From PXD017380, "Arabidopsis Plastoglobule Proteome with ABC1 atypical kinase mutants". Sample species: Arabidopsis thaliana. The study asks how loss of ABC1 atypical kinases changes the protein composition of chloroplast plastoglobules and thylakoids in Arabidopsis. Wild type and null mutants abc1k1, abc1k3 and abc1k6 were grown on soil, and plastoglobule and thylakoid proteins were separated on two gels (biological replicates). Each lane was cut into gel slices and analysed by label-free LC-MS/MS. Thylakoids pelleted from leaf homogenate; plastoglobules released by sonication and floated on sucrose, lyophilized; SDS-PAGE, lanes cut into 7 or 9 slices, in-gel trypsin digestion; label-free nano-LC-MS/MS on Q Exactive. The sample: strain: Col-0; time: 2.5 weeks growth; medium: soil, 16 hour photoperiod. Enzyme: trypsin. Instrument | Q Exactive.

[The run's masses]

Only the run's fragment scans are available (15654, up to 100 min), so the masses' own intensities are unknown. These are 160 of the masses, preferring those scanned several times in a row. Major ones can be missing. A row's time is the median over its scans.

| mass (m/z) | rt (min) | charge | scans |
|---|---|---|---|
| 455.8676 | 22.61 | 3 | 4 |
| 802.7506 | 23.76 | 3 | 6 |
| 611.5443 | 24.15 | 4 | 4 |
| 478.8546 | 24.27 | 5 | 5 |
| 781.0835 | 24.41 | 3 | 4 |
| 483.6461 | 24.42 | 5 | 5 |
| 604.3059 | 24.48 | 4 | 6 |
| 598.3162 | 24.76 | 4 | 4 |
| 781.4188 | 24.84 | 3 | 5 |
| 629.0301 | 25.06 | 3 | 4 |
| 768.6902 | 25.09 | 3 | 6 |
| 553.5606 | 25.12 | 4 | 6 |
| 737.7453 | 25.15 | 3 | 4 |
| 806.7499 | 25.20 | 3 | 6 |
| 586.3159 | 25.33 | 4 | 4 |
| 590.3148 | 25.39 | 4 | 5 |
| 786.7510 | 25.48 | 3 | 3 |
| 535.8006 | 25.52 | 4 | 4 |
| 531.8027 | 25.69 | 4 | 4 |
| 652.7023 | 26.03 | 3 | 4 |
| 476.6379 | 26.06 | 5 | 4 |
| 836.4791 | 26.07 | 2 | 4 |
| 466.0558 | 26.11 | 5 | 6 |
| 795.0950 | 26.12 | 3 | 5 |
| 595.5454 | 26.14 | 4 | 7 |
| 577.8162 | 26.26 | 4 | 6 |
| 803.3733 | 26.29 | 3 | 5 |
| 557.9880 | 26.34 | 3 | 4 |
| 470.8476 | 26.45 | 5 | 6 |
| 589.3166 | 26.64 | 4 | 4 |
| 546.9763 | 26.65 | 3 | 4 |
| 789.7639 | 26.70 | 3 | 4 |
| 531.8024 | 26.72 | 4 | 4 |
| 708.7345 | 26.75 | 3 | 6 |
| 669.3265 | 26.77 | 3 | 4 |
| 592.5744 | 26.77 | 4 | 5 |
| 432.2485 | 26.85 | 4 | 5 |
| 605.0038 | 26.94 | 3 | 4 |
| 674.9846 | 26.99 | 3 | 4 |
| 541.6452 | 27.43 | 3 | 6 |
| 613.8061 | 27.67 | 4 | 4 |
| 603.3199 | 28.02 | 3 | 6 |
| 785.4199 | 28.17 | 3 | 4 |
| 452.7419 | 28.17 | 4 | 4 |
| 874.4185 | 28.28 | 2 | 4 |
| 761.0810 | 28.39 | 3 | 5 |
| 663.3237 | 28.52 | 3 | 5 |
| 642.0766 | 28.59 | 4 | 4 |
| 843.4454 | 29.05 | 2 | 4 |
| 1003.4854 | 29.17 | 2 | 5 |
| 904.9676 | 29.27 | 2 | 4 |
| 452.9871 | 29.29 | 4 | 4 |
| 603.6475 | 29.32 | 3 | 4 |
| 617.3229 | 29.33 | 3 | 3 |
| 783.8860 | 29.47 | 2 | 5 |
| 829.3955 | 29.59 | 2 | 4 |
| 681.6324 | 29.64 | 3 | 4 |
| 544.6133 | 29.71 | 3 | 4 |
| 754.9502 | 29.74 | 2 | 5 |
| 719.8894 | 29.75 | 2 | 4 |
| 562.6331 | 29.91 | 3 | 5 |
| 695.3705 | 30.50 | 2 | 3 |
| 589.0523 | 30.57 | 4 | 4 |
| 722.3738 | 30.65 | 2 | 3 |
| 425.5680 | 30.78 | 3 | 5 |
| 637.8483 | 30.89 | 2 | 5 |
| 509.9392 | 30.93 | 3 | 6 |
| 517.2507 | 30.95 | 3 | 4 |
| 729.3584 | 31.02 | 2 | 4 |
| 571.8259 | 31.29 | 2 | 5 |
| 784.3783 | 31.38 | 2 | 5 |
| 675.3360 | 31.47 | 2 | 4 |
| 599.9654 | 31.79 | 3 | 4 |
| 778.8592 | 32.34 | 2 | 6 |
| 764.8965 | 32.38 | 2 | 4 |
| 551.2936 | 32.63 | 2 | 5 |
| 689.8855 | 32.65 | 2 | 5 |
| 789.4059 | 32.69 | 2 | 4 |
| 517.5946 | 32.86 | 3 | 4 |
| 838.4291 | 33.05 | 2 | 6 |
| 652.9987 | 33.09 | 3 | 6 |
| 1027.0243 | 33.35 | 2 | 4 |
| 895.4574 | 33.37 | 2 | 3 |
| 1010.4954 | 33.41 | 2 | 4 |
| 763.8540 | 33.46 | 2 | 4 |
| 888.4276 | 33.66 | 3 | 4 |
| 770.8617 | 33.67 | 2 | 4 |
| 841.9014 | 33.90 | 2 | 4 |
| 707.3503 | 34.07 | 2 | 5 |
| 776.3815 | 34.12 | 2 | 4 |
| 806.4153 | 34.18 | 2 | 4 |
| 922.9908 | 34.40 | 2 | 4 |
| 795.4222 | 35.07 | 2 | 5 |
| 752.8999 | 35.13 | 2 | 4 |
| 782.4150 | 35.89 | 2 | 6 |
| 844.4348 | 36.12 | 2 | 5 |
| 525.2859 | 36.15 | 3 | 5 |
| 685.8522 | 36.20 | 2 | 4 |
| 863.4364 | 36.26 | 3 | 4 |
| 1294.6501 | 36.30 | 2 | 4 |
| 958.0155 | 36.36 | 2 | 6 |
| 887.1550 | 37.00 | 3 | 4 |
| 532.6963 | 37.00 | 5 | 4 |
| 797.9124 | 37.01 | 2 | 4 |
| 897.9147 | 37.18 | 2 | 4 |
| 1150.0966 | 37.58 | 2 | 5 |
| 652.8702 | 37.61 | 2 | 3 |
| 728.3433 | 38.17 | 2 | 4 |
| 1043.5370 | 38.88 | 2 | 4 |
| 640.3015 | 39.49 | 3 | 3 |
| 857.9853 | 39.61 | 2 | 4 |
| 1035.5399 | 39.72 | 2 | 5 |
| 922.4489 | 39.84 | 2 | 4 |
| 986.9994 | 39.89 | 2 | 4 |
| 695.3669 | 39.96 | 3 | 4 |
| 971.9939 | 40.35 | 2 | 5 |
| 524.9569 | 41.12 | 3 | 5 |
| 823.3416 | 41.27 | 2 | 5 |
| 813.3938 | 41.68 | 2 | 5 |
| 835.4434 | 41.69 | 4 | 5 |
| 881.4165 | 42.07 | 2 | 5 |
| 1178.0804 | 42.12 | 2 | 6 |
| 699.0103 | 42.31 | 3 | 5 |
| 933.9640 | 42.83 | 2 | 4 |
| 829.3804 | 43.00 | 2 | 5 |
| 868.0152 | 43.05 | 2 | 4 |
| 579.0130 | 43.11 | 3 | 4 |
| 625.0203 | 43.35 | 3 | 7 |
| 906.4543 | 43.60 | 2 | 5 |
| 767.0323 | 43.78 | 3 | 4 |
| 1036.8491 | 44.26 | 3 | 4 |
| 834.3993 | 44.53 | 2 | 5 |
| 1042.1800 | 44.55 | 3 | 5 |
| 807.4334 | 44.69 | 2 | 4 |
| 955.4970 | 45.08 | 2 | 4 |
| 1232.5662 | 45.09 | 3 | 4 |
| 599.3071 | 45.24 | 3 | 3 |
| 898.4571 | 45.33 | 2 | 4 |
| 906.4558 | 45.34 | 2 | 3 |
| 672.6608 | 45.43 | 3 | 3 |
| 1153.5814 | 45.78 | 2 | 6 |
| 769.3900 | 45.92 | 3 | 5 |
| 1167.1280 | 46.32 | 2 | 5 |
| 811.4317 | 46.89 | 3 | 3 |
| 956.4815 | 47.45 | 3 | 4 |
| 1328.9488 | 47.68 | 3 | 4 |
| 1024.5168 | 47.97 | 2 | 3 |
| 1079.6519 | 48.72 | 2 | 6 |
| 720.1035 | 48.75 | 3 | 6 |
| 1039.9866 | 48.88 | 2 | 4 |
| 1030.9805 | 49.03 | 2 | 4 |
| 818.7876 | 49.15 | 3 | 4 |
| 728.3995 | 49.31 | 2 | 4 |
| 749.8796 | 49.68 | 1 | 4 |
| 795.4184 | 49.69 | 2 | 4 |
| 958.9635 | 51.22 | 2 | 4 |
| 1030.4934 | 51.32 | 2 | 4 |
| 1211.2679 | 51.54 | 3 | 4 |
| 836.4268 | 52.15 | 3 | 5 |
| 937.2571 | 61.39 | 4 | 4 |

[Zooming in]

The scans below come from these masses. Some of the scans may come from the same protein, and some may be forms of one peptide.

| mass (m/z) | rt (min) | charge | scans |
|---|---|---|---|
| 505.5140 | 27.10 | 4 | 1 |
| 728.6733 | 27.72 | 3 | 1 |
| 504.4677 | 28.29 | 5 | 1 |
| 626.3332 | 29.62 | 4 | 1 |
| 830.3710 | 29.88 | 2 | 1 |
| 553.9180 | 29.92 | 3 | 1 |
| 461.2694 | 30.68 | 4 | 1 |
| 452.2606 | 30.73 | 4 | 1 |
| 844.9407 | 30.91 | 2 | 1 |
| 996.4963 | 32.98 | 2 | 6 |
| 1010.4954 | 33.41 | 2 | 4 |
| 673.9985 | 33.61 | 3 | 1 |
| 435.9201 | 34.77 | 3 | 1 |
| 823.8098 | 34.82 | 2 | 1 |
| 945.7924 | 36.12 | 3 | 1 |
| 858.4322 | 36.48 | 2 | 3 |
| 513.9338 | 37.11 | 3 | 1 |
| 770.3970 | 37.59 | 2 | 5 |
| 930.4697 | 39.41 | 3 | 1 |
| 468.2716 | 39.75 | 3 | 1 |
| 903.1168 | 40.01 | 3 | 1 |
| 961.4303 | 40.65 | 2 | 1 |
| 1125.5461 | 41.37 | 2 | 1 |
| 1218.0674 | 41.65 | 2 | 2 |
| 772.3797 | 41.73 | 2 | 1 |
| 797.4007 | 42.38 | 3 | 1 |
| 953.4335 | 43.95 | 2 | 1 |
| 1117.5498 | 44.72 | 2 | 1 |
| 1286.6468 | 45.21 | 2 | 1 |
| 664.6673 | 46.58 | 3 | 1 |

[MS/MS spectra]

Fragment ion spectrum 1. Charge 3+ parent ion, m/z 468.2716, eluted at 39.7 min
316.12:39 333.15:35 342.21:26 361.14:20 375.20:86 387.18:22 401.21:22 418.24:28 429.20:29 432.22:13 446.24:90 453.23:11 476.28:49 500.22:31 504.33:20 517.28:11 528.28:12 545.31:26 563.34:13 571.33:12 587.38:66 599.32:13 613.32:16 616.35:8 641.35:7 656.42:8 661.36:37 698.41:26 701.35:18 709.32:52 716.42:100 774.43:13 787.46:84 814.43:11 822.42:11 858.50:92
Matches: {"LFNAVAAEDLIVK": "99%"}
Peak labels: y5 (587.38) | y6 +E (716.42) | y7 +A (787.46) | y8 +A (858.50) | b3 +LFN (375.20) | b4 +A (446.24) | b5 +V (545.31) | b6 +A (616.35) | y6-H2O (698.41) | b5-NH3 (528.28) | b6-NH3 (599.32) | internal AEDL (429.20)

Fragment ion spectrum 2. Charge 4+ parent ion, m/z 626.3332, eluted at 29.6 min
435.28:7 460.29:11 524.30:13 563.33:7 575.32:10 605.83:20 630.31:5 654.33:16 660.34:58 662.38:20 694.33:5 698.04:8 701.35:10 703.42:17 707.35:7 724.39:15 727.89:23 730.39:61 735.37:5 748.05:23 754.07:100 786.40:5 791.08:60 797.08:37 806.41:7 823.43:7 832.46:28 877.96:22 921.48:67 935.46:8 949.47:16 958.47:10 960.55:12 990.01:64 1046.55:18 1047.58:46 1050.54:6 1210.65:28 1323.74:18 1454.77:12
Matches: {"IEAPIHSSNVMLYSKEKDVVSR": "99%"}
Peak labels: y4 (460.29) | y5 +D (575.32) | y6 +K (703.42) | y7 +E (832.46) | y8 +K (960.55) | y9 +S (1047.58) | y9++ (524.30) | y10 +Y (1210.65) | y10++ (605.83) | y11 +L (1323.74) | y11++ (662.38) | y12 +M (1454.77) | y12++ (727.89) | y15++ +SNV (877.96) | y16++ +S (921.48) | y17++ +H (990.01) | y17+++ (660.34) | y18++ +I (1046.55) | y18+++ (698.04) | y19+++ +P (730.39) | y20+++ +A (754.07) | y21+++ +E (797.08) | b9 (949.47)

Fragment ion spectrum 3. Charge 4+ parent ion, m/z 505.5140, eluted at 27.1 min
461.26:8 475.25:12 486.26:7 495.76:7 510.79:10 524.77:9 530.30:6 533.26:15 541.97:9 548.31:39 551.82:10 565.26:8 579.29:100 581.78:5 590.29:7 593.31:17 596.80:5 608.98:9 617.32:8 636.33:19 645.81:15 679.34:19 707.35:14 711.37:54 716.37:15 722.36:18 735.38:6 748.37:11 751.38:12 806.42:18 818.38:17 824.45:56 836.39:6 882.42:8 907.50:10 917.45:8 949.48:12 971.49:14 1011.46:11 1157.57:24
Matches: {"IEAPIHSSNVM(+15.99)LYSK(+57.02)EK": "30%"}
Peak labels: y4 (548.31) | y5 +Y (711.37) | y6 +L (824.45) | y7 +M(+15.99) (971.49) | y10++ +SNV (636.33) | y12++ +HS (748.37) | b9 (949.48) | b9++ (475.25) | b10++ +V (524.77) | y4-H2O (530.30) | y7-CH4SO (907.50) | y12-CH4SO++ (716.37) | internal YSK(+57.02)E (565.26)

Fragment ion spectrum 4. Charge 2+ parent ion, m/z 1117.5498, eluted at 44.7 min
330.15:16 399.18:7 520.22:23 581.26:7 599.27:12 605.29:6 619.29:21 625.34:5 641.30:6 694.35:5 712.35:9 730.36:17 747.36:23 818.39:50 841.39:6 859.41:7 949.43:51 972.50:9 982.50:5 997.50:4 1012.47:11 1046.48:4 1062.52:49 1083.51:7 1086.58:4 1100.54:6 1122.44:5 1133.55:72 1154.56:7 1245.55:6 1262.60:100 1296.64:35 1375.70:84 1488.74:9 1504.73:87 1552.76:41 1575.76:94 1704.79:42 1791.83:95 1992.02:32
Matches: {"LESLSEAELEALMAQVDEEK": "99%"}
Peak labels: y4 (520.22) | y5 +V (619.29) | y6 +Q (747.36) | y7 +A (818.39) | y8 +M (949.43) | y9 +L (1062.52) | y10 +A (1133.55) | y11 +E (1262.60) | y12 +L (1375.70) | y13 +E (1504.73) | y14 +A (1575.76) | y15 +E (1704.79) | y16 +S (1791.83) | b7 (730.36) | b8 +E (859.41) | b9 +L (972.50) | y11-NH3 (1245.55) | b7-H2O (712.35) | b8-H2O (841.39) | b10-H2O (1083.51) | b11-H2O (1154.56)

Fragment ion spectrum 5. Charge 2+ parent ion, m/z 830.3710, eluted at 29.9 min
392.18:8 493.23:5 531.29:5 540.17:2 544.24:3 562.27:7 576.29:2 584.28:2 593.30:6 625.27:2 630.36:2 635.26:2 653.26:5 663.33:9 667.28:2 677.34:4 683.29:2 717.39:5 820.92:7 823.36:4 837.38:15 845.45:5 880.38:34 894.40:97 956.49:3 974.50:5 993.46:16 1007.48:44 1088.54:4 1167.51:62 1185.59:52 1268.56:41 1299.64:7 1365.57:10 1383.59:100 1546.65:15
Matches: {"IYDTC(+57.02)IGC(+71.04)TQC(+57.02)VR": "75%"}
Peak labels: y5 (663.33) | y6 +C(+71.04) (837.38) | y7 +G (894.40) | y8 +I (1007.48) | y9 +C(+57.02) (1167.51) | y10 +T (1268.56) | y11 +D (1383.59) | y12 +Y (1546.65) | b3 +IYD (392.18) | b4 +T (493.23) | b5 +C(+57.02) (653.26) | y11-H2O (1365.57) | y11-H2O++ (683.29) | b5-H2O (635.26) | a5 (625.27)

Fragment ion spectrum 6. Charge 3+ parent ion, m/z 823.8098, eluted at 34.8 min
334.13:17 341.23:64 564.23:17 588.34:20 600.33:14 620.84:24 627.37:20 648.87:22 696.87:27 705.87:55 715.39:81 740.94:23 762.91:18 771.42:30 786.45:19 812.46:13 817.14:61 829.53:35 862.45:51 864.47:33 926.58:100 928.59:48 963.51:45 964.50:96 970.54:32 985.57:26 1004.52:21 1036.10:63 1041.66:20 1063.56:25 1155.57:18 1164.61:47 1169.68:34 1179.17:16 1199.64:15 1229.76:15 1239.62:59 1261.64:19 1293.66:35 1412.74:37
Matches: {"IGEVTKIFTHNSTIVIKDVNLK": "90%"}
Peak labels: y5 (588.34) | y7 +IK (829.53) | y8 +V (928.59) | y9 +I (1041.66) | y11 +ST (1229.76) | y13++ +HN (740.94) | y17++ (985.57) | y18++ +T (1036.10) | b11++ (620.84) | b14++ +STI (771.42) | y21-H2O++ (1169.68) | b13-H2O++ (705.87) | b14-NH3++ (762.91)

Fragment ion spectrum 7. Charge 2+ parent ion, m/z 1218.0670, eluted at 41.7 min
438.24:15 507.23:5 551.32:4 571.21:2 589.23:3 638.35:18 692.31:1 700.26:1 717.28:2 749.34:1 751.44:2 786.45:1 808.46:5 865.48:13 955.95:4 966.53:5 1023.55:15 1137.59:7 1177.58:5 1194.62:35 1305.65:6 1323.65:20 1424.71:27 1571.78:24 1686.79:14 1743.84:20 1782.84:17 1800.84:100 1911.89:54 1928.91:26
Matches: {"DFMIQGGDFTEGNGTGGISIYGAK": "99%"}
Peak labels: y4 (438.24) | y5 +I (551.32) | y6 +S (638.35) | y7 +I (751.44) | y8 +G (808.46) | y9 +G (865.48) | y10 +T (966.53) | y11 +G (1023.55) | y12 +N (1137.59) | y13 +G (1194.62) | y14 +E (1323.65) | y15 +T (1424.71) | y16 +F (1571.78) | y17 +D (1686.79) | y18 +G (1743.84) | y19 +G (1800.84) | y20 +Q (1928.91) | b4 (507.23) | b6 +QG (692.31) | b7 +G (749.34) | y13-NH3 (1177.58) | y14-H2O (1305.65) | y19-H2O (1782.84) | y20-NH3 (1911.89) | y20-H2O++ (955.95)

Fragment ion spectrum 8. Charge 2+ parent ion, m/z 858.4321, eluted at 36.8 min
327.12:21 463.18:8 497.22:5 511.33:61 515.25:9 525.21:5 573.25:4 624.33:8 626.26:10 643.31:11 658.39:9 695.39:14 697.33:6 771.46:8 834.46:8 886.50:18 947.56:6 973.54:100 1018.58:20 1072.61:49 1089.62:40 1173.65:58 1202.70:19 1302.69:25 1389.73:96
Matches: {"YYSETVSS(+27.99)LNNVLAK": "85%"}
Peak labels: y6 (658.39) | y8 +S(+27.99)L (886.50) | y9 +S (973.54) | y10 +V (1072.61) | y11 +T (1173.65) | y12 +E (1302.69) | y13 +S (1389.73) | b4-H2O (525.21)

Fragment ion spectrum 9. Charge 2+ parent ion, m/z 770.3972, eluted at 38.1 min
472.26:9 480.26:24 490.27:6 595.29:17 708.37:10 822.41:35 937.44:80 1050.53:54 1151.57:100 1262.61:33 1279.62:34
Matches: {"LFQTIDNLDYAAR": "99%"}
Peak labels: y4 (480.26) | y5 +D (595.29) | y6 +L (708.37) | y7 +N (822.41) | y8 +D (937.44) | y9 +I (1050.53) | y10 +T (1151.57) | y11 +Q (1279.62) | b4 (490.27) | y11-NH3 (1262.61) | b4-H2O (472.26)

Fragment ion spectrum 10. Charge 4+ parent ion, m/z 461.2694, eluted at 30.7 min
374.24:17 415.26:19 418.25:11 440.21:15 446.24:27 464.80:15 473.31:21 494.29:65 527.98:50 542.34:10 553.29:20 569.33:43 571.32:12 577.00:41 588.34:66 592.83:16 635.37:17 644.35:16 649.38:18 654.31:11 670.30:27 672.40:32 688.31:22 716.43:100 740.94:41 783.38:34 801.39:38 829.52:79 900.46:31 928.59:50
Relative to scan 6, this peptide measures about 627.36 Da lighter. Shared peaks include that scan's y5, y7, y8 and y13++.
Matches: {"IFTHNSTIVIKDVNLK": "99%"}
Peak labels: y3 +NLK (374.24) | y4 +V (473.31) | y5 +D (588.34) | y6 +K (716.43) | y7 +I (829.52) | y7++ (415.26) | y8 +V (928.59) | y8++ (464.80) | y12++ (672.40) | y13++ +H (740.94) | y13+++ (494.29) | y14+++ +T (527.98) | y15+++ +F (577.00) | b7 (801.39) | y5-NH3 (571.32) | b7-H2O (783.38)

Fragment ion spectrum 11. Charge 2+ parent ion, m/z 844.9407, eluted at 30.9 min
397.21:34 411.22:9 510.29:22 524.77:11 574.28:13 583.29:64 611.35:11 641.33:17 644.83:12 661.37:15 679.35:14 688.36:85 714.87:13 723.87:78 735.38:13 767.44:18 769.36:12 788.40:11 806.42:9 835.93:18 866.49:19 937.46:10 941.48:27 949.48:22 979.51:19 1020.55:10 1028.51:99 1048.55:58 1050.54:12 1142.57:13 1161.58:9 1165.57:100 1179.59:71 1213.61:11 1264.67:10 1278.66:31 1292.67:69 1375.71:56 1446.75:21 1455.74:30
Against scan 2, the neutral mass is about 813.44 Da lighter. The peaks in common include scan 2's b9. Moved by the same mass, divided by the ion's charge: scan 2's y10 to 397.21 (y3 here), y11 to 510.29 (y4 here), y12 to 641.33 (y5 here), y17++ to 583.29 (y10++ here).
Matches: {"IEAPIHSSNVMLYSK": "99%"}
Peak labels: y3 +YSK (397.21) | y4 +L (510.29) | y5 +M (641.33) | y8 +SNV (941.48) | y9 +S (1028.51) | y10 +H (1165.57) | y10++ (583.29) | y11 +I (1278.66) | y12 +P (1375.71) | y12++ (688.36) | y13 +A (1446.75) | y13++ (723.87) | y14++ +E (788.40) | b4 (411.22) | b6 +IH (661.37) | b9 +SSN (949.48) | b10 +V (1048.55) | b10++ (524.77) | b11 +M (1179.59) | b12 +L (1292.67) | b13 +Y (1455.74) | y10-H2O++ (574.28) | y12-H2O++ (679.35) | y13-H2O++ (714.87) | b11-H2O (1161.58) | a10 (1020.55) | a12 (1264.67) | precursor-H2O++ (835.93)

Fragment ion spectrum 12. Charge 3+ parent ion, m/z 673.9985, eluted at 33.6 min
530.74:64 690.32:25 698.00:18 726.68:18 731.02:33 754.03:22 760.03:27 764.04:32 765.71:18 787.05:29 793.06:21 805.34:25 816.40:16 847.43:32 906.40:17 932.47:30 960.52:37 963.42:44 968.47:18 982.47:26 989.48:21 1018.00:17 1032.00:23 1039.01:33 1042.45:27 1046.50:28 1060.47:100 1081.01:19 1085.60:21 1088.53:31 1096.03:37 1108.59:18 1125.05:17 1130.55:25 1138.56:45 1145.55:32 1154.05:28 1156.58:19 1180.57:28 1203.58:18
Matches: {"(+27.99)-VGGPPLPSGGLPGTDNSDQAR": "15%", "VGGPPLPS(+27.99)GGLPGTDNSDQAR": "15%"}
Peak labels for the first candidate: y6 (690.32) | y7 +D (805.34) | y8 +T (906.40) | y9 +G (963.42) | y10 +P (1060.47) | y10++ (530.74) | b10 (847.43) | b11 +L (960.52) | y10-H2O (1042.45)

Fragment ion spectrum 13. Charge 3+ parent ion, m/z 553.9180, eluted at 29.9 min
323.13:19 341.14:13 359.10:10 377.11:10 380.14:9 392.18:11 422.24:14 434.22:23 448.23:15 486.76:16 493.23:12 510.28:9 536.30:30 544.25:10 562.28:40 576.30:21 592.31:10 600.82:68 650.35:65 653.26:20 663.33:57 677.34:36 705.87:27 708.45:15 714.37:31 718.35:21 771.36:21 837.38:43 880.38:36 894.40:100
Matches: {"IYDTC(+57.02)IGC(+57.02)TQC(+57.02)VR(+14.02)": "80%"}
Peak labels: y3 +C(+57.02)VR(+14.02) (448.23) | y4 +Q (576.30) | y5 +T (677.34) | y6 +C(+57.02) (837.38) | y7 +G (894.40) | b3 +IYD (392.18) | b4 +T (493.23) | b5 +C(+57.02) (653.26) | internal DTC(+57.02)-H2O (359.10) | internal DTC(+57.02) (377.11)

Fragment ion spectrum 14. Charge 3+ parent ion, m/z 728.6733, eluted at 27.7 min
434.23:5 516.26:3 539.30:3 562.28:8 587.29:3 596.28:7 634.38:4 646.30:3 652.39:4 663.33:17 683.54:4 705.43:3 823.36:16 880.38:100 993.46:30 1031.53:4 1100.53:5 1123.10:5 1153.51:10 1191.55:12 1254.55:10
Matches: {"SHSVKIYDTC(+57.02)IGC(+57.02)TQC(+57.02)VR": "99%"}
Peak labels: y3 +C(+57.02)VR (434.23) | y4 +Q (562.28) | y5 +T (663.33) | y6 +C(+57.02) (823.36) | y7 +G (880.38) | y8 +I (993.46) | y9 +C(+57.02) (1153.51) | y10 +T (1254.55) | b5 (539.30) | b6 +I (652.39) | b9 +YDT (1031.53) | b9++ (516.26) | b10 +C(+57.02) (1191.55) | b10++ (596.28) | y5-NH3 (646.30) | b6-H2O (634.38)

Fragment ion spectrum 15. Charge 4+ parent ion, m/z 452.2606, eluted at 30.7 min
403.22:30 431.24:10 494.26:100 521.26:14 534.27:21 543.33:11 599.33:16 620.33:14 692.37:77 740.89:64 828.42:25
Matches: {"LVLPGELAK(+57.02)HAVSEGTK": "35%"}
Peak labels: y5 (521.26) | y6 +V (620.33) | y8 +HA (828.42) | y11++ +LAK(+57.02) (599.33) | y13++ +GE (692.37) | y14++ +P (740.89) | y14+++ (494.26)

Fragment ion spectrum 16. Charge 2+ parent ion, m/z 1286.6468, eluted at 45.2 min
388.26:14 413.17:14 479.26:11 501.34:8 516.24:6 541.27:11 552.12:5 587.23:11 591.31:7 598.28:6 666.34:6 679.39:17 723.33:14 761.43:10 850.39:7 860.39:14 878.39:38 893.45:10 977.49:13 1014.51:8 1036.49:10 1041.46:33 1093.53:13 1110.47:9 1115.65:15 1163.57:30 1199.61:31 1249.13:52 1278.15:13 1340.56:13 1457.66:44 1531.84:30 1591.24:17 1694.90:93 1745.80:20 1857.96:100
Matches: {"SSPDAEKYYSETVSSLNNVLAKLG": "90%"}
Peak labels: y4 (388.26) | y5 +L (501.34) | y11 (1115.65) | y15 (1531.84) | y16 +Y (1694.90) | y17 +Y (1857.96) | y22++ (1199.61) | b6 (587.23) | b8 +KY (878.39) | b9 +Y (1041.46) | b13 (1457.66) | b19++ (1036.49) | b23++ (1249.13) | b8-H2O (860.39) | b10-H2O (1110.47) | b12-H2O (1340.56) | a8 (850.39) | precursor-NH3++ (1278.15)

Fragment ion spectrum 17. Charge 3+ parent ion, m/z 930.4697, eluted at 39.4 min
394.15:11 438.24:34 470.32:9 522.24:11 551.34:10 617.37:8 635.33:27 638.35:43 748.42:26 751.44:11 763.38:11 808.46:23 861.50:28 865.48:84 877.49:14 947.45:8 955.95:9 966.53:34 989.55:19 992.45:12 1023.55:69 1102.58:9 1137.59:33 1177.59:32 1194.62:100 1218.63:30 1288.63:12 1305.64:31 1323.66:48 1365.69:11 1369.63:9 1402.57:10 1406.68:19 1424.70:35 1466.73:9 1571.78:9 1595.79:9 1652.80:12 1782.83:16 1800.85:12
Compared with scan 7, this peptide measures about 354.27 Da heavier. The peaks in common include that scan's y10, y11, y12, y13, y14, y15, y16 and y19. Shifted by that mass: that scan's b4 to 861.50 (b7 here).
Matches: {"IIKDFMIQGGDFTEGNGTGGISIYGAK": "99%"}
Peak labels: y4 (438.24) | y6 +SI (638.35) | y7 +I (751.44) | y8 +G (808.46) | y9 +G (865.48) | y10 +T (966.53) | y11 +G (1023.55) | y12 +N (1137.59) | y13 +G (1194.62) | y14 +E (1323.66) | y15 +T (1424.70) | y16 +F (1571.78) | y19 +GGD (1800.85) | b5 (617.37) | b6 +M (748.42) | b7 +I (861.50) | b8 +Q (989.55) | b11 +GGD (1218.63) | b12 +F (1365.69) | b13 +T (1466.73) | b14 +E (1595.79) | b15 +G (1652.80) | y13-NH3 (1177.59) | y14-H2O (1305.64) | y15-H2O (1406.68) | y19-H2O (1782.83) | y20-H2O++ (955.95) | internal DFM (394.15)

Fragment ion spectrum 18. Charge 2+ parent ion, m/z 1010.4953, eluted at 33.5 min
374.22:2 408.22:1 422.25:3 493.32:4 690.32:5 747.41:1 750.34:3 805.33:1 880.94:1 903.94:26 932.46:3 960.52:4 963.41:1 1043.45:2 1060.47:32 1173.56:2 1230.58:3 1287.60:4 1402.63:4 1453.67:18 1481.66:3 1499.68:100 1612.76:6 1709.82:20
Matches: {"VGGPPLPS(+27.99)GGLPGTDNSDQAR": "90%"}
Peak labels: y3 +QAR (374.22) | y6 +NSD (690.32) | y9 +GTD (963.41) | y10 +P (1060.47) | y11 +L (1173.56) | y12 +G (1230.58) | y13 +G (1287.60) | y14 +S(+27.99) (1402.63) | y15 +P (1499.68) | y15++ (750.34) | y16 +L (1612.76) | y17 +P (1709.82) | y18++ +P (903.94) | y19++ +G (932.46) | b5 (408.22) | b11 (960.52) | y10-NH3 (1043.45) | y15-H2O (1481.66)

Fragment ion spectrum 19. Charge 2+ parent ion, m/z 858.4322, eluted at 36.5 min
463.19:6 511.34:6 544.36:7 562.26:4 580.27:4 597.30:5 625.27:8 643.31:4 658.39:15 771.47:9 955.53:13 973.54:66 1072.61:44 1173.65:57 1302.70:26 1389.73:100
Matches: {"YYSETVS(+27.99)SLNNVLAK": "45%", "YYSETVSS(+27.99)LNNVLAK": "45%"}
Peak labels for the first candidate: y5 (544.36) | y6 +N (658.39) | y7 +L (771.47) | y9 +S(+27.99)S (973.54) | y10 +V (1072.61) | y11 +T (1173.65) | y12 +E (1302.70) | y13 +S (1389.73) | y9-H2O (955.53)

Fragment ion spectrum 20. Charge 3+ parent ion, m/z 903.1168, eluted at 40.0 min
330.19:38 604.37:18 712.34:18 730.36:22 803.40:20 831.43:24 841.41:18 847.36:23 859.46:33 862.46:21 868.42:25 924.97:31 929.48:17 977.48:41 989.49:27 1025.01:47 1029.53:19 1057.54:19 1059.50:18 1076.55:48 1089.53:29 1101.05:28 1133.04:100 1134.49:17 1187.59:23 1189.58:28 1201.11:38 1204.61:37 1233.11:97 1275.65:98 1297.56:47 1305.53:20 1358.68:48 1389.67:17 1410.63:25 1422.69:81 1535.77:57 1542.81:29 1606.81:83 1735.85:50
Relative to scan 4, this peptide measures about 473.24 Da heavier. The peaks in common include scan 4's b7. Shifted by that mass: scan 4's y8 to 1422.69 (y12 here), y9 to 1535.77 (y13 here), y10 to 1606.81 (y14 here), y11 to 1735.85 (y15 here).
Matches: {"LESLSEAELEALM(+15.99)AQVDEEKTKVE": "99%"}
Peak labels: y5 (604.37) | y7 +EE (862.46) | y8 +D (977.48) | y9 +V (1076.55) | y10 +Q (1204.61) | y11 +A (1275.65) | y12 +M(+15.99) (1422.69) | y13 +L (1535.77) | y14 +A (1606.81) | y15 +E (1735.85) | y15++ (868.42) | y16++ +L (924.97) | y17++ +E (989.49) | y18++ +A (1025.01) | y19++ +E (1089.53) | y20++ +S (1133.04) | y21++ +L (1189.58) | y22++ +S (1233.11) | b7 (730.36) | y10-NH3 (1187.59) | y12-CH4SO (1358.68) | y14-CH4SO (1542.81) | y20-CH4SO++ (1101.05) | y22-CH4SO++ (1201.11) | b8-H2O (841.41)

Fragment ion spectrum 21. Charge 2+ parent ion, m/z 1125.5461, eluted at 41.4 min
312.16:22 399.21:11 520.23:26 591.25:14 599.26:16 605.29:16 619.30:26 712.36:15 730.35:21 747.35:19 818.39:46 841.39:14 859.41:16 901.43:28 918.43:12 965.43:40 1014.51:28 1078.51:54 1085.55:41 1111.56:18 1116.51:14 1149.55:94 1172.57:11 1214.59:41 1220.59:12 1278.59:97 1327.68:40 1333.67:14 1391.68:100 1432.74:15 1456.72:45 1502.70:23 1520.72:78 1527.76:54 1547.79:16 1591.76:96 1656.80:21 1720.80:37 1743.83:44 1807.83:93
Compared with scan 4, the neutral mass is about 15.99 Da heavier. Recurring here: that scan's b7, b8, y4, y5, y6 and y7. Moved by the same mass: that scan's y8 to 965.43, y9 to 1078.51, y10 to 1149.55, y11 to 1278.59, y12 to 1391.68.
Matches: {"LESLSEAELEALM(+15.99)AQVDEEK": "99%"}
Peak labels: y4 (520.23) | y5 +V (619.30) | y6 +Q (747.35) | y7 +A (818.39) | y8 +M(+15.99) (965.43) | y9 +L (1078.51) | y10 +A (1149.55) | y11 +E (1278.59) | y12 +L (1391.68) | y13 +E (1520.72) | y14 +A (1591.76) | y15 +E (1720.80) | y16 +S (1807.83) | b7 (730.35) | b8 +E (859.41) | b11 +LEA (1172.57) | y8-CH4SO (901.43) | y9-CH4SO (1014.51) | y10-CH4SO (1085.55) | y11-CH4SO (1214.59) | y12-CH4SO (1327.68) | y13-CH4SO (1456.72) | y13-H2O (1502.70) | y14-CH4SO (1527.76) | y15-CH4SO (1656.80) | y16-CH4SO (1743.83) | b7-H2O (712.36) | b8-H2O (841.39)

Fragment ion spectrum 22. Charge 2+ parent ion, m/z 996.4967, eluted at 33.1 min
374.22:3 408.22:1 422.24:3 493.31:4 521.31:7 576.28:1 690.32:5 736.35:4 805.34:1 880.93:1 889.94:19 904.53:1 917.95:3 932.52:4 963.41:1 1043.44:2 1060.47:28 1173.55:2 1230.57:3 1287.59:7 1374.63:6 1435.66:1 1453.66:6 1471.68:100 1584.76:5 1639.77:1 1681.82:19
Compared with scan 18, this peptide measures about 28.00 Da lighter. The peaks in common include that scan's b5, y3, y6, y9, y10, y11, y12 and y13. Shifted by that mass, divided by the ion's charge: scan 18's b11 to 932.52, y14 to 1374.63, y15 to 1471.68, y15++ to 736.35, y16 to 1584.76.
Matches: {"VGGPPLPSGGLPGTDNSDQAR": "99%"}
Peak labels: y3 +QAR (374.22) | y5 +SD (576.28) | y6 +N (690.32) | y7 +D (805.34) | y9 +GT (963.41) | y10 +P (1060.47) | y11 +L (1173.55) | y12 +G (1230.57) | y13 +G (1287.59) | y14 +S (1374.63) | y15 +P (1471.68) | y15++ (736.35) | y16 +L (1584.76) | y17 +P (1681.82) | y18++ +P (889.94) | b5 (408.22) | b6 +L (521.31) | b11 (932.52) | y10-NH3 (1043.44) | y15-H2O (1453.66) | y18-H2O++ (880.93) | a6 (493.31) | a11 (904.53)

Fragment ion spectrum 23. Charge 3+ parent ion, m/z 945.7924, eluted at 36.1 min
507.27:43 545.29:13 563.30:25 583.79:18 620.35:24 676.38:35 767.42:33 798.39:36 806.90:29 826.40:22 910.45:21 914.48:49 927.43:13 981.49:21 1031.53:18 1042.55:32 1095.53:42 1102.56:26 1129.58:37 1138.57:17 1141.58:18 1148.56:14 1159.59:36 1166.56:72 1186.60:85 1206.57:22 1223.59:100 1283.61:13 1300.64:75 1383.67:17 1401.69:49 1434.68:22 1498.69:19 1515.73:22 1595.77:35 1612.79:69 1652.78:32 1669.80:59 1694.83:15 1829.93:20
Matches: {"HTGPGILSM(+15.99)ANAGPNTNGSQFFIC(+57.02)TVK": "99%"}
Peak labels: y4 (507.27) | y5 +I (620.35) | y6 +F (767.42) | y7 +F (914.48) | y8 +Q (1042.55) | y9 +S (1129.58) | y10 +G (1186.60) | y11 +N (1300.64) | y12 +T (1401.69) | y13 +N (1515.73) | y14 +P (1612.79) | y14++ (806.90) | y15 +G (1669.80) | b6 (563.30) | b7 +L (676.38) | b9 +SM(+15.99) (910.45) | b10 +A (981.49) | b11 +N (1095.53) | b12 +A (1166.56) | b12++ (583.79) | b13 +G (1223.59) | b15 +PN (1434.68) | y11-NH3 (1283.61) | y12-H2O (1383.67) | y13-NH3 (1498.69) | y14-NH3 (1595.77) | y14-NH3++ (798.39) | y15-NH3 (1652.78) | y15-H2O++ (826.40) | b6-H2O (545.29) | b11-CH4SO (1031.53) | b12-CH4SO (1102.56) | b12-H2O (1148.56) | b13-CH4SO (1159.59) | b13-NH3 (1206.57) | a12 (1138.57)

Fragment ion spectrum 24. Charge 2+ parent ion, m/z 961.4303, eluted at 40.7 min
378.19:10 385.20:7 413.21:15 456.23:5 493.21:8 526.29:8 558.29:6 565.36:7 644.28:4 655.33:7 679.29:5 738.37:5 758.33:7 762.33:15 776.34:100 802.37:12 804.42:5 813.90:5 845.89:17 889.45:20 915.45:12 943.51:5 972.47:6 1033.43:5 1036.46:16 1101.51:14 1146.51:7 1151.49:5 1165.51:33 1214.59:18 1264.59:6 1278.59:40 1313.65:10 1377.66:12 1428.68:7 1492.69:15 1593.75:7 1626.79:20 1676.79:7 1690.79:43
Matches: no peptide assigned

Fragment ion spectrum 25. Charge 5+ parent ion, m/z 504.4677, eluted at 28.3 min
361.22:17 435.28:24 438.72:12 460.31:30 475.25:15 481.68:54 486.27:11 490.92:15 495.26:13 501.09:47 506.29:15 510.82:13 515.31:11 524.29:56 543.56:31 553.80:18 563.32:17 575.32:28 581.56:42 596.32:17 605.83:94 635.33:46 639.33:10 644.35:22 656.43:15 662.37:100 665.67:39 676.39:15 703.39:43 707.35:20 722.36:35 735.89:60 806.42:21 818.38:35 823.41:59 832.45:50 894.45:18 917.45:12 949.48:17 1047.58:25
Relative to scan 2, this peptide measures about 16.00 Da heavier. Shared peaks include that scan's b9, y5, y7, y9, y9++, y10++ and y11++. Moved by the same mass, divided by the ion's charge: scan 2's y12++ to 735.89, y17+++ to 665.67.
Matches: {"IEAPIHSSNVM(+15.99)LYSKEKDVVSR": "90%"}
Peak labels: y3 +VSR (361.22) | y5 +DV (575.32) | y7 +EK (832.45) | y9 +SK (1047.58) | y9++ (524.29) | y10++ +Y (605.83) | y11++ +L (662.37) | y12++ +M(+15.99) (735.89) | y12+++ (490.92) | y17+++ (665.67) | b9 (949.48) | b9++ (475.25) | b5-H2O (506.29)

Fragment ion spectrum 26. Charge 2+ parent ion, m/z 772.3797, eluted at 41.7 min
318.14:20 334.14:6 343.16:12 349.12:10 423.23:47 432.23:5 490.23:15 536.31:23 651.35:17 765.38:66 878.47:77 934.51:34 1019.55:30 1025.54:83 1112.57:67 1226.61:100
Matches: {"GIM(+15.99)NSFINDIFEK": "99%"}
Peak labels: y4 (536.31) | y6 +ND (765.38) | y7 +I (878.47) | y8 +F (1025.54) | y9 +S (1112.57) | y10 +N (1226.61) | internal IND (343.16) | internal FIND (490.23)

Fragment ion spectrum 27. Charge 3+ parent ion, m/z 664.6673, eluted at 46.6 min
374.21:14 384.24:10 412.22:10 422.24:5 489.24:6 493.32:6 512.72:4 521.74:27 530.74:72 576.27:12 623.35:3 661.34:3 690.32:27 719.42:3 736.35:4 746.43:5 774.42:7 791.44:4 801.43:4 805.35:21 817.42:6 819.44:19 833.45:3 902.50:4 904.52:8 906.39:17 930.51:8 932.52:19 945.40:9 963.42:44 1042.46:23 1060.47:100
The same neutral mass as scan 22, in a different charge state, but 13 min later. The peaks in common include that scan's b11, y3, y5, y6, y7, y9, y10 and y15++.
Matches: {"VGGPPLPSGGLPGTDNSDQAR": "99%"}
Peak labels: y3 +QAR (374.21) | y4 +D (489.24) | y5 +S (576.27) | y6 +N (690.32) | y7 +D (805.35) | y8 +T (906.39) | y9 +G (963.42) | y10 +P (1060.47) | y10++ (530.74) | y15++ (736.35) | b10 (819.44) | b11 +L (932.52) | y9-H2O (945.40) | y10-H2O (1042.46) | y10-H2O++ (521.74) | b10-H2O (801.43) | a10 (791.44) | a11 (904.52) | internal PSGGL (412.22)

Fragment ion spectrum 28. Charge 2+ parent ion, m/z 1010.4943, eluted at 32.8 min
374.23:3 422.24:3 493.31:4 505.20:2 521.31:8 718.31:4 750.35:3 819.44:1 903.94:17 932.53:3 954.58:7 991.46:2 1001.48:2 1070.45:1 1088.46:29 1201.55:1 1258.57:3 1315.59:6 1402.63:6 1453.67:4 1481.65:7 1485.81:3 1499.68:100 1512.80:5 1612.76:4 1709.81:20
Same precursor as scan 18. A modification may sit on another residue here, which would move the fragments between the two sites. The peaks in common include that scan's y14, y15, y15++, y16, y17 and y18++.
Matches: {"VGGPPLPSGGLPGTDNS(+27.99)DQAR": "75%"}
Peak labels: y6 (718.31) | y10 (1088.46) | y11 +L (1201.55) | y12 +G (1258.57) | y13 +G (1315.59) | y14 +S (1402.63) | y15 +P (1499.68) | y15++ (750.35) | y16 +L (1612.76) | y17 +P (1709.81) | y18++ +P (903.94) | b6 (521.31) | b10 (819.44) | b11 +L (932.53) | y10-H2O (1070.45) | y15-H2O (1481.65) | a6 (493.31) | precursor-H2O++ (1001.48)

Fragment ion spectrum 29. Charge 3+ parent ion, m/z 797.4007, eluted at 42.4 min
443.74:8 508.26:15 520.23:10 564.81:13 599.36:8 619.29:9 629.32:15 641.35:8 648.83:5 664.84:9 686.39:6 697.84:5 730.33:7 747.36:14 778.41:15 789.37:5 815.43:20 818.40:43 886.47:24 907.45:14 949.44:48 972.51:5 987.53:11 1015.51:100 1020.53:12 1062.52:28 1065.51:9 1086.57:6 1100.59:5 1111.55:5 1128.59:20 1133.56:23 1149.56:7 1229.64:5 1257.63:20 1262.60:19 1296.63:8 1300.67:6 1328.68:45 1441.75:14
Compared with scan 4, this peptide measures about 156.10 Da heavier. The peaks in common include that scan's y4, y5, y6, y7, y8, y9, y10 and y11. Shifted by that mass: that scan's b7 to 886.47 (b8 here), b8 to 1015.51 (b9 here), b9 to 1128.59 (b10 here).
Matches: {"RLESLSEAELEALMAQVDEEK": "99%"}
Peak labels: y4 (520.23) | y5 +V (619.29) | y6 +Q (747.36) | y7 +A (818.40) | y8 +M (949.44) | y9 +L (1062.52) | y10 +A (1133.56) | y11 +E (1262.60) | b5 (599.36) | b6 +S (686.39) | b7 +E (815.43) | b8 +A (886.47) | b8++ (443.74) | b9 +E (1015.51) | b9++ (508.26) | b10 +L (1128.59) | b10++ (564.81) | b11 +E (1257.63) | b11++ (629.32) | b12 +A (1328.68) | b12++ (664.84) | b13 +L (1441.75) | y6-NH3 (730.33) | b10-NH3 (1111.55) | a11 (1229.64)

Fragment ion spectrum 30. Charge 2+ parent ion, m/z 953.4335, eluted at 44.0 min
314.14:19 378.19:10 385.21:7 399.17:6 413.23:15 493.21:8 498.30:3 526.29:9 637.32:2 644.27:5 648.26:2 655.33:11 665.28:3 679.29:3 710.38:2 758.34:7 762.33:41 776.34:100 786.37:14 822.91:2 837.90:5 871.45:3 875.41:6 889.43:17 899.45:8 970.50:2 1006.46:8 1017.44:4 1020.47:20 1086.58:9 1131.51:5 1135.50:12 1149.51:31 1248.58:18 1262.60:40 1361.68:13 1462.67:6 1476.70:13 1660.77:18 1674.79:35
Matches: {"AC(+57.02)PTDVLEMIPWDGC(+71.04)K": "75%"}
Peak labels: y4 (493.21) | y5 +W (679.29) | y6 +P (776.34) | y7 +I (889.43) | y8 +M (1020.47) | y9 +E (1149.51) | y10 +L (1262.60) | y12 +DV (1476.70) | y14 +PT (1674.79) | y14++ (837.90) | b6 (644.27) | b9 +LEM (1017.44) | y6-H2O (758.34) | y9-H2O (1131.51) | internal PTD (314.14) | internal PWD (399.17) | internal PTDVLE (655.33)

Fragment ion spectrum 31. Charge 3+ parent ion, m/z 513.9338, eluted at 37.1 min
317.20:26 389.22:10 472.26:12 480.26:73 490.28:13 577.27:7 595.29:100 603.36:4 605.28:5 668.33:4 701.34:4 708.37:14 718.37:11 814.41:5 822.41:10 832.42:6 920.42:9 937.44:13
Same neutral mass as scan 9, in a different charge state. Recurring here: that scan's y4, y5, y6, y7 and y8.
Matches: {"LFQTIDNLDYAAR": "99%"}
Peak labels: y3 +AAR (317.20) | y4 +Y (480.26) | y5 +D (595.29) | y6 +L (708.37) | y7 +N (822.41) | y8 +D (937.44) | b3 +LFQ (389.22) | b5 +TI (603.36) | b6 +D (718.37) | b7 +N (832.42) | y5-H2O (577.27) | y8-NH3 (920.42) | b4-H2O (472.26) | b7-H2O (814.41)

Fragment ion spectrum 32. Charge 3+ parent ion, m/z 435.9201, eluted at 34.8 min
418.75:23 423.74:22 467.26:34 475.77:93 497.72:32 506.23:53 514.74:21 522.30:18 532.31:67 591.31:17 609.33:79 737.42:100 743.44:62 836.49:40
Matches: {"EIINVKSFIDK": "99%"}
Peak labels: y4 (522.30) | y5 +S (609.33) | y6 +K (737.42) | y7 +V (836.49) | y7++ (418.75) | y8++ +N (475.77) | y9++ +I (532.31) | y5-H2O (591.31) | y8-NH3++ (467.26)

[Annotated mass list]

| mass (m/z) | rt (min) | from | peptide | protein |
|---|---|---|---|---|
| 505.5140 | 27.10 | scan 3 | IEAPIHSSNVM(+15.99)LYSK(+57.02)EK (only a guess) | RPL24, if the peptide is right |
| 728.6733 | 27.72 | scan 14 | SHSVKIYDTC(+57.02)IGC(+57.02)TQC(+57.02)VR | psaC |
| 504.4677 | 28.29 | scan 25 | IEAPIHSSNVM(+15.99)LYSKEKDVVSR | RPL24 |
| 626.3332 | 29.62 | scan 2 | IEAPIHSSNVMLYSKEKDVVSR | RPL24 |
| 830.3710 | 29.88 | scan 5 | IYDTC(+57.02)IGC(+71.04)TQC(+57.02)VR (uncertain) | psaC, if the peptide is right |
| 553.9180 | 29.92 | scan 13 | IYDTC(+57.02)IGC(+57.02)TQC(+57.02)VR(+14.02) (uncertain) | psaC, if the peptide is right |
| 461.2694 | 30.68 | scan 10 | IFTHNSTIVIKDVNLK | RPL24 |
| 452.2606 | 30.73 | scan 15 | LVLPGELAK(+57.02)HAVSEGTK (only a guess) | At2g28720 (or a close relative), if the peptide is right |
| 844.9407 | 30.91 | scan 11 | IEAPIHSSNVMLYSK | RPL24 |
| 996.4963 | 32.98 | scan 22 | VGGPPLPSGGLPGTDNSDQAR | PSBQ2 |
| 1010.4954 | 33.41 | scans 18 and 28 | VGGPPLPS(+27.99)GGLPGTDNSDQAR | PSBQ2 |
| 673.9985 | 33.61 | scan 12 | (+27.99)-VGGPPLPSGGLPGTDNSDQAR (only a guess) | PSBQ2, if the peptide is right |
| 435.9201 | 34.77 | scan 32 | EIINVKSFIDK | PSBQ2 |
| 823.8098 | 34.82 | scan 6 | IGEVTKIFTHNSTIVIKDVNLK | RPL24 |
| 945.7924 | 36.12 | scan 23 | HTGPGILSM(+15.99)ANAGPNTNGSQFFIC(+57.02)TVK | CYP20-3 |
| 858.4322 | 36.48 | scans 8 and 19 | YYSETVSS(+27.99)LNNVLAK | PSBQ2 |
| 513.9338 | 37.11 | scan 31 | LFQTIDNLDYAAR | PSBQ2 |
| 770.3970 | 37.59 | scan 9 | LFQTIDNLDYAAR | PSBQ2 |
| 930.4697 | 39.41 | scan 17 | IIKDFMIQGGDFTEGNGTGGISIYGAK | CYP20-3 |
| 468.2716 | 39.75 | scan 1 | LFNAVAAEDLIVK | THI1 |
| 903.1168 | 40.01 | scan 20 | LESLSEAELEALM(+15.99)AQVDEEKTKVE | hypothetical protein (A0A7G2EMF1) |
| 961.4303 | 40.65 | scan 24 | unassigned | - |
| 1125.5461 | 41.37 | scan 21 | LESLSEAELEALM(+15.99)AQVDEEK | hypothetical protein (A0A7G2EMF1) |
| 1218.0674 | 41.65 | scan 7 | DFMIQGGDFTEGNGTGGISIYGAK | CYP20-3 |
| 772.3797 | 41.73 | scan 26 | GIM(+15.99)NSFINDIFEK | At2g28720 (or a close relative) |
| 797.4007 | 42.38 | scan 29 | RLESLSEAELEALMAQVDEEK | hypothetical protein (A0A7G2EMF1) |
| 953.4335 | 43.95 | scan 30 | AC(+57.02)PTDVLEMIPWDGC(+71.04)K (uncertain) | psaC, if the peptide is right |
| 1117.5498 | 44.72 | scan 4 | LESLSEAELEALMAQVDEEK | hypothetical protein (A0A7G2EMF1) |
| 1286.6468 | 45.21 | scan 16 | SSPDAEKYYSETVSSLNNVLAKLG | PSBQ2 |
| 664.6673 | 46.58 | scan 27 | VGGPPLPSGGLPGTDNSDQAR | PSBQ2 |

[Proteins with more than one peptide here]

- Scans 2, 6, 10, 11 and 25: 4 peptides of Large ribosomal subunit protein uL24c (RPL24, P92959). These scans cover residues 90-111 and 129-150 of its 198 residues. Scan 3 may belong here too.
- Scans 4, 20, 21 and 29: 3 peptides of hypothetical protein (AT9943_LOCUS11343, A0A7G2EMF1). These scans cover residues 521-545 of its 545 residues.
- Scans 7, 17 and 23: 3 peptides of Peptidyl-prolyl cis-trans isomerase CYP20-3, chloroplastic (CYP20-3, P34791). These scans cover residues 147-173 and 183-209 of its 260 residues.
- Scans 8, 9, 16, 18, 19, 22, 27, 31 and 32: 5 peptides of Oxygen-evolving enhancer protein 3-2, chloroplastic (PSBQ2, Q41932). These scans cover residues 89-109, 139-149, 192-204 and 207-230 of its 230 residues. Scans 12 and 28 may belong here too.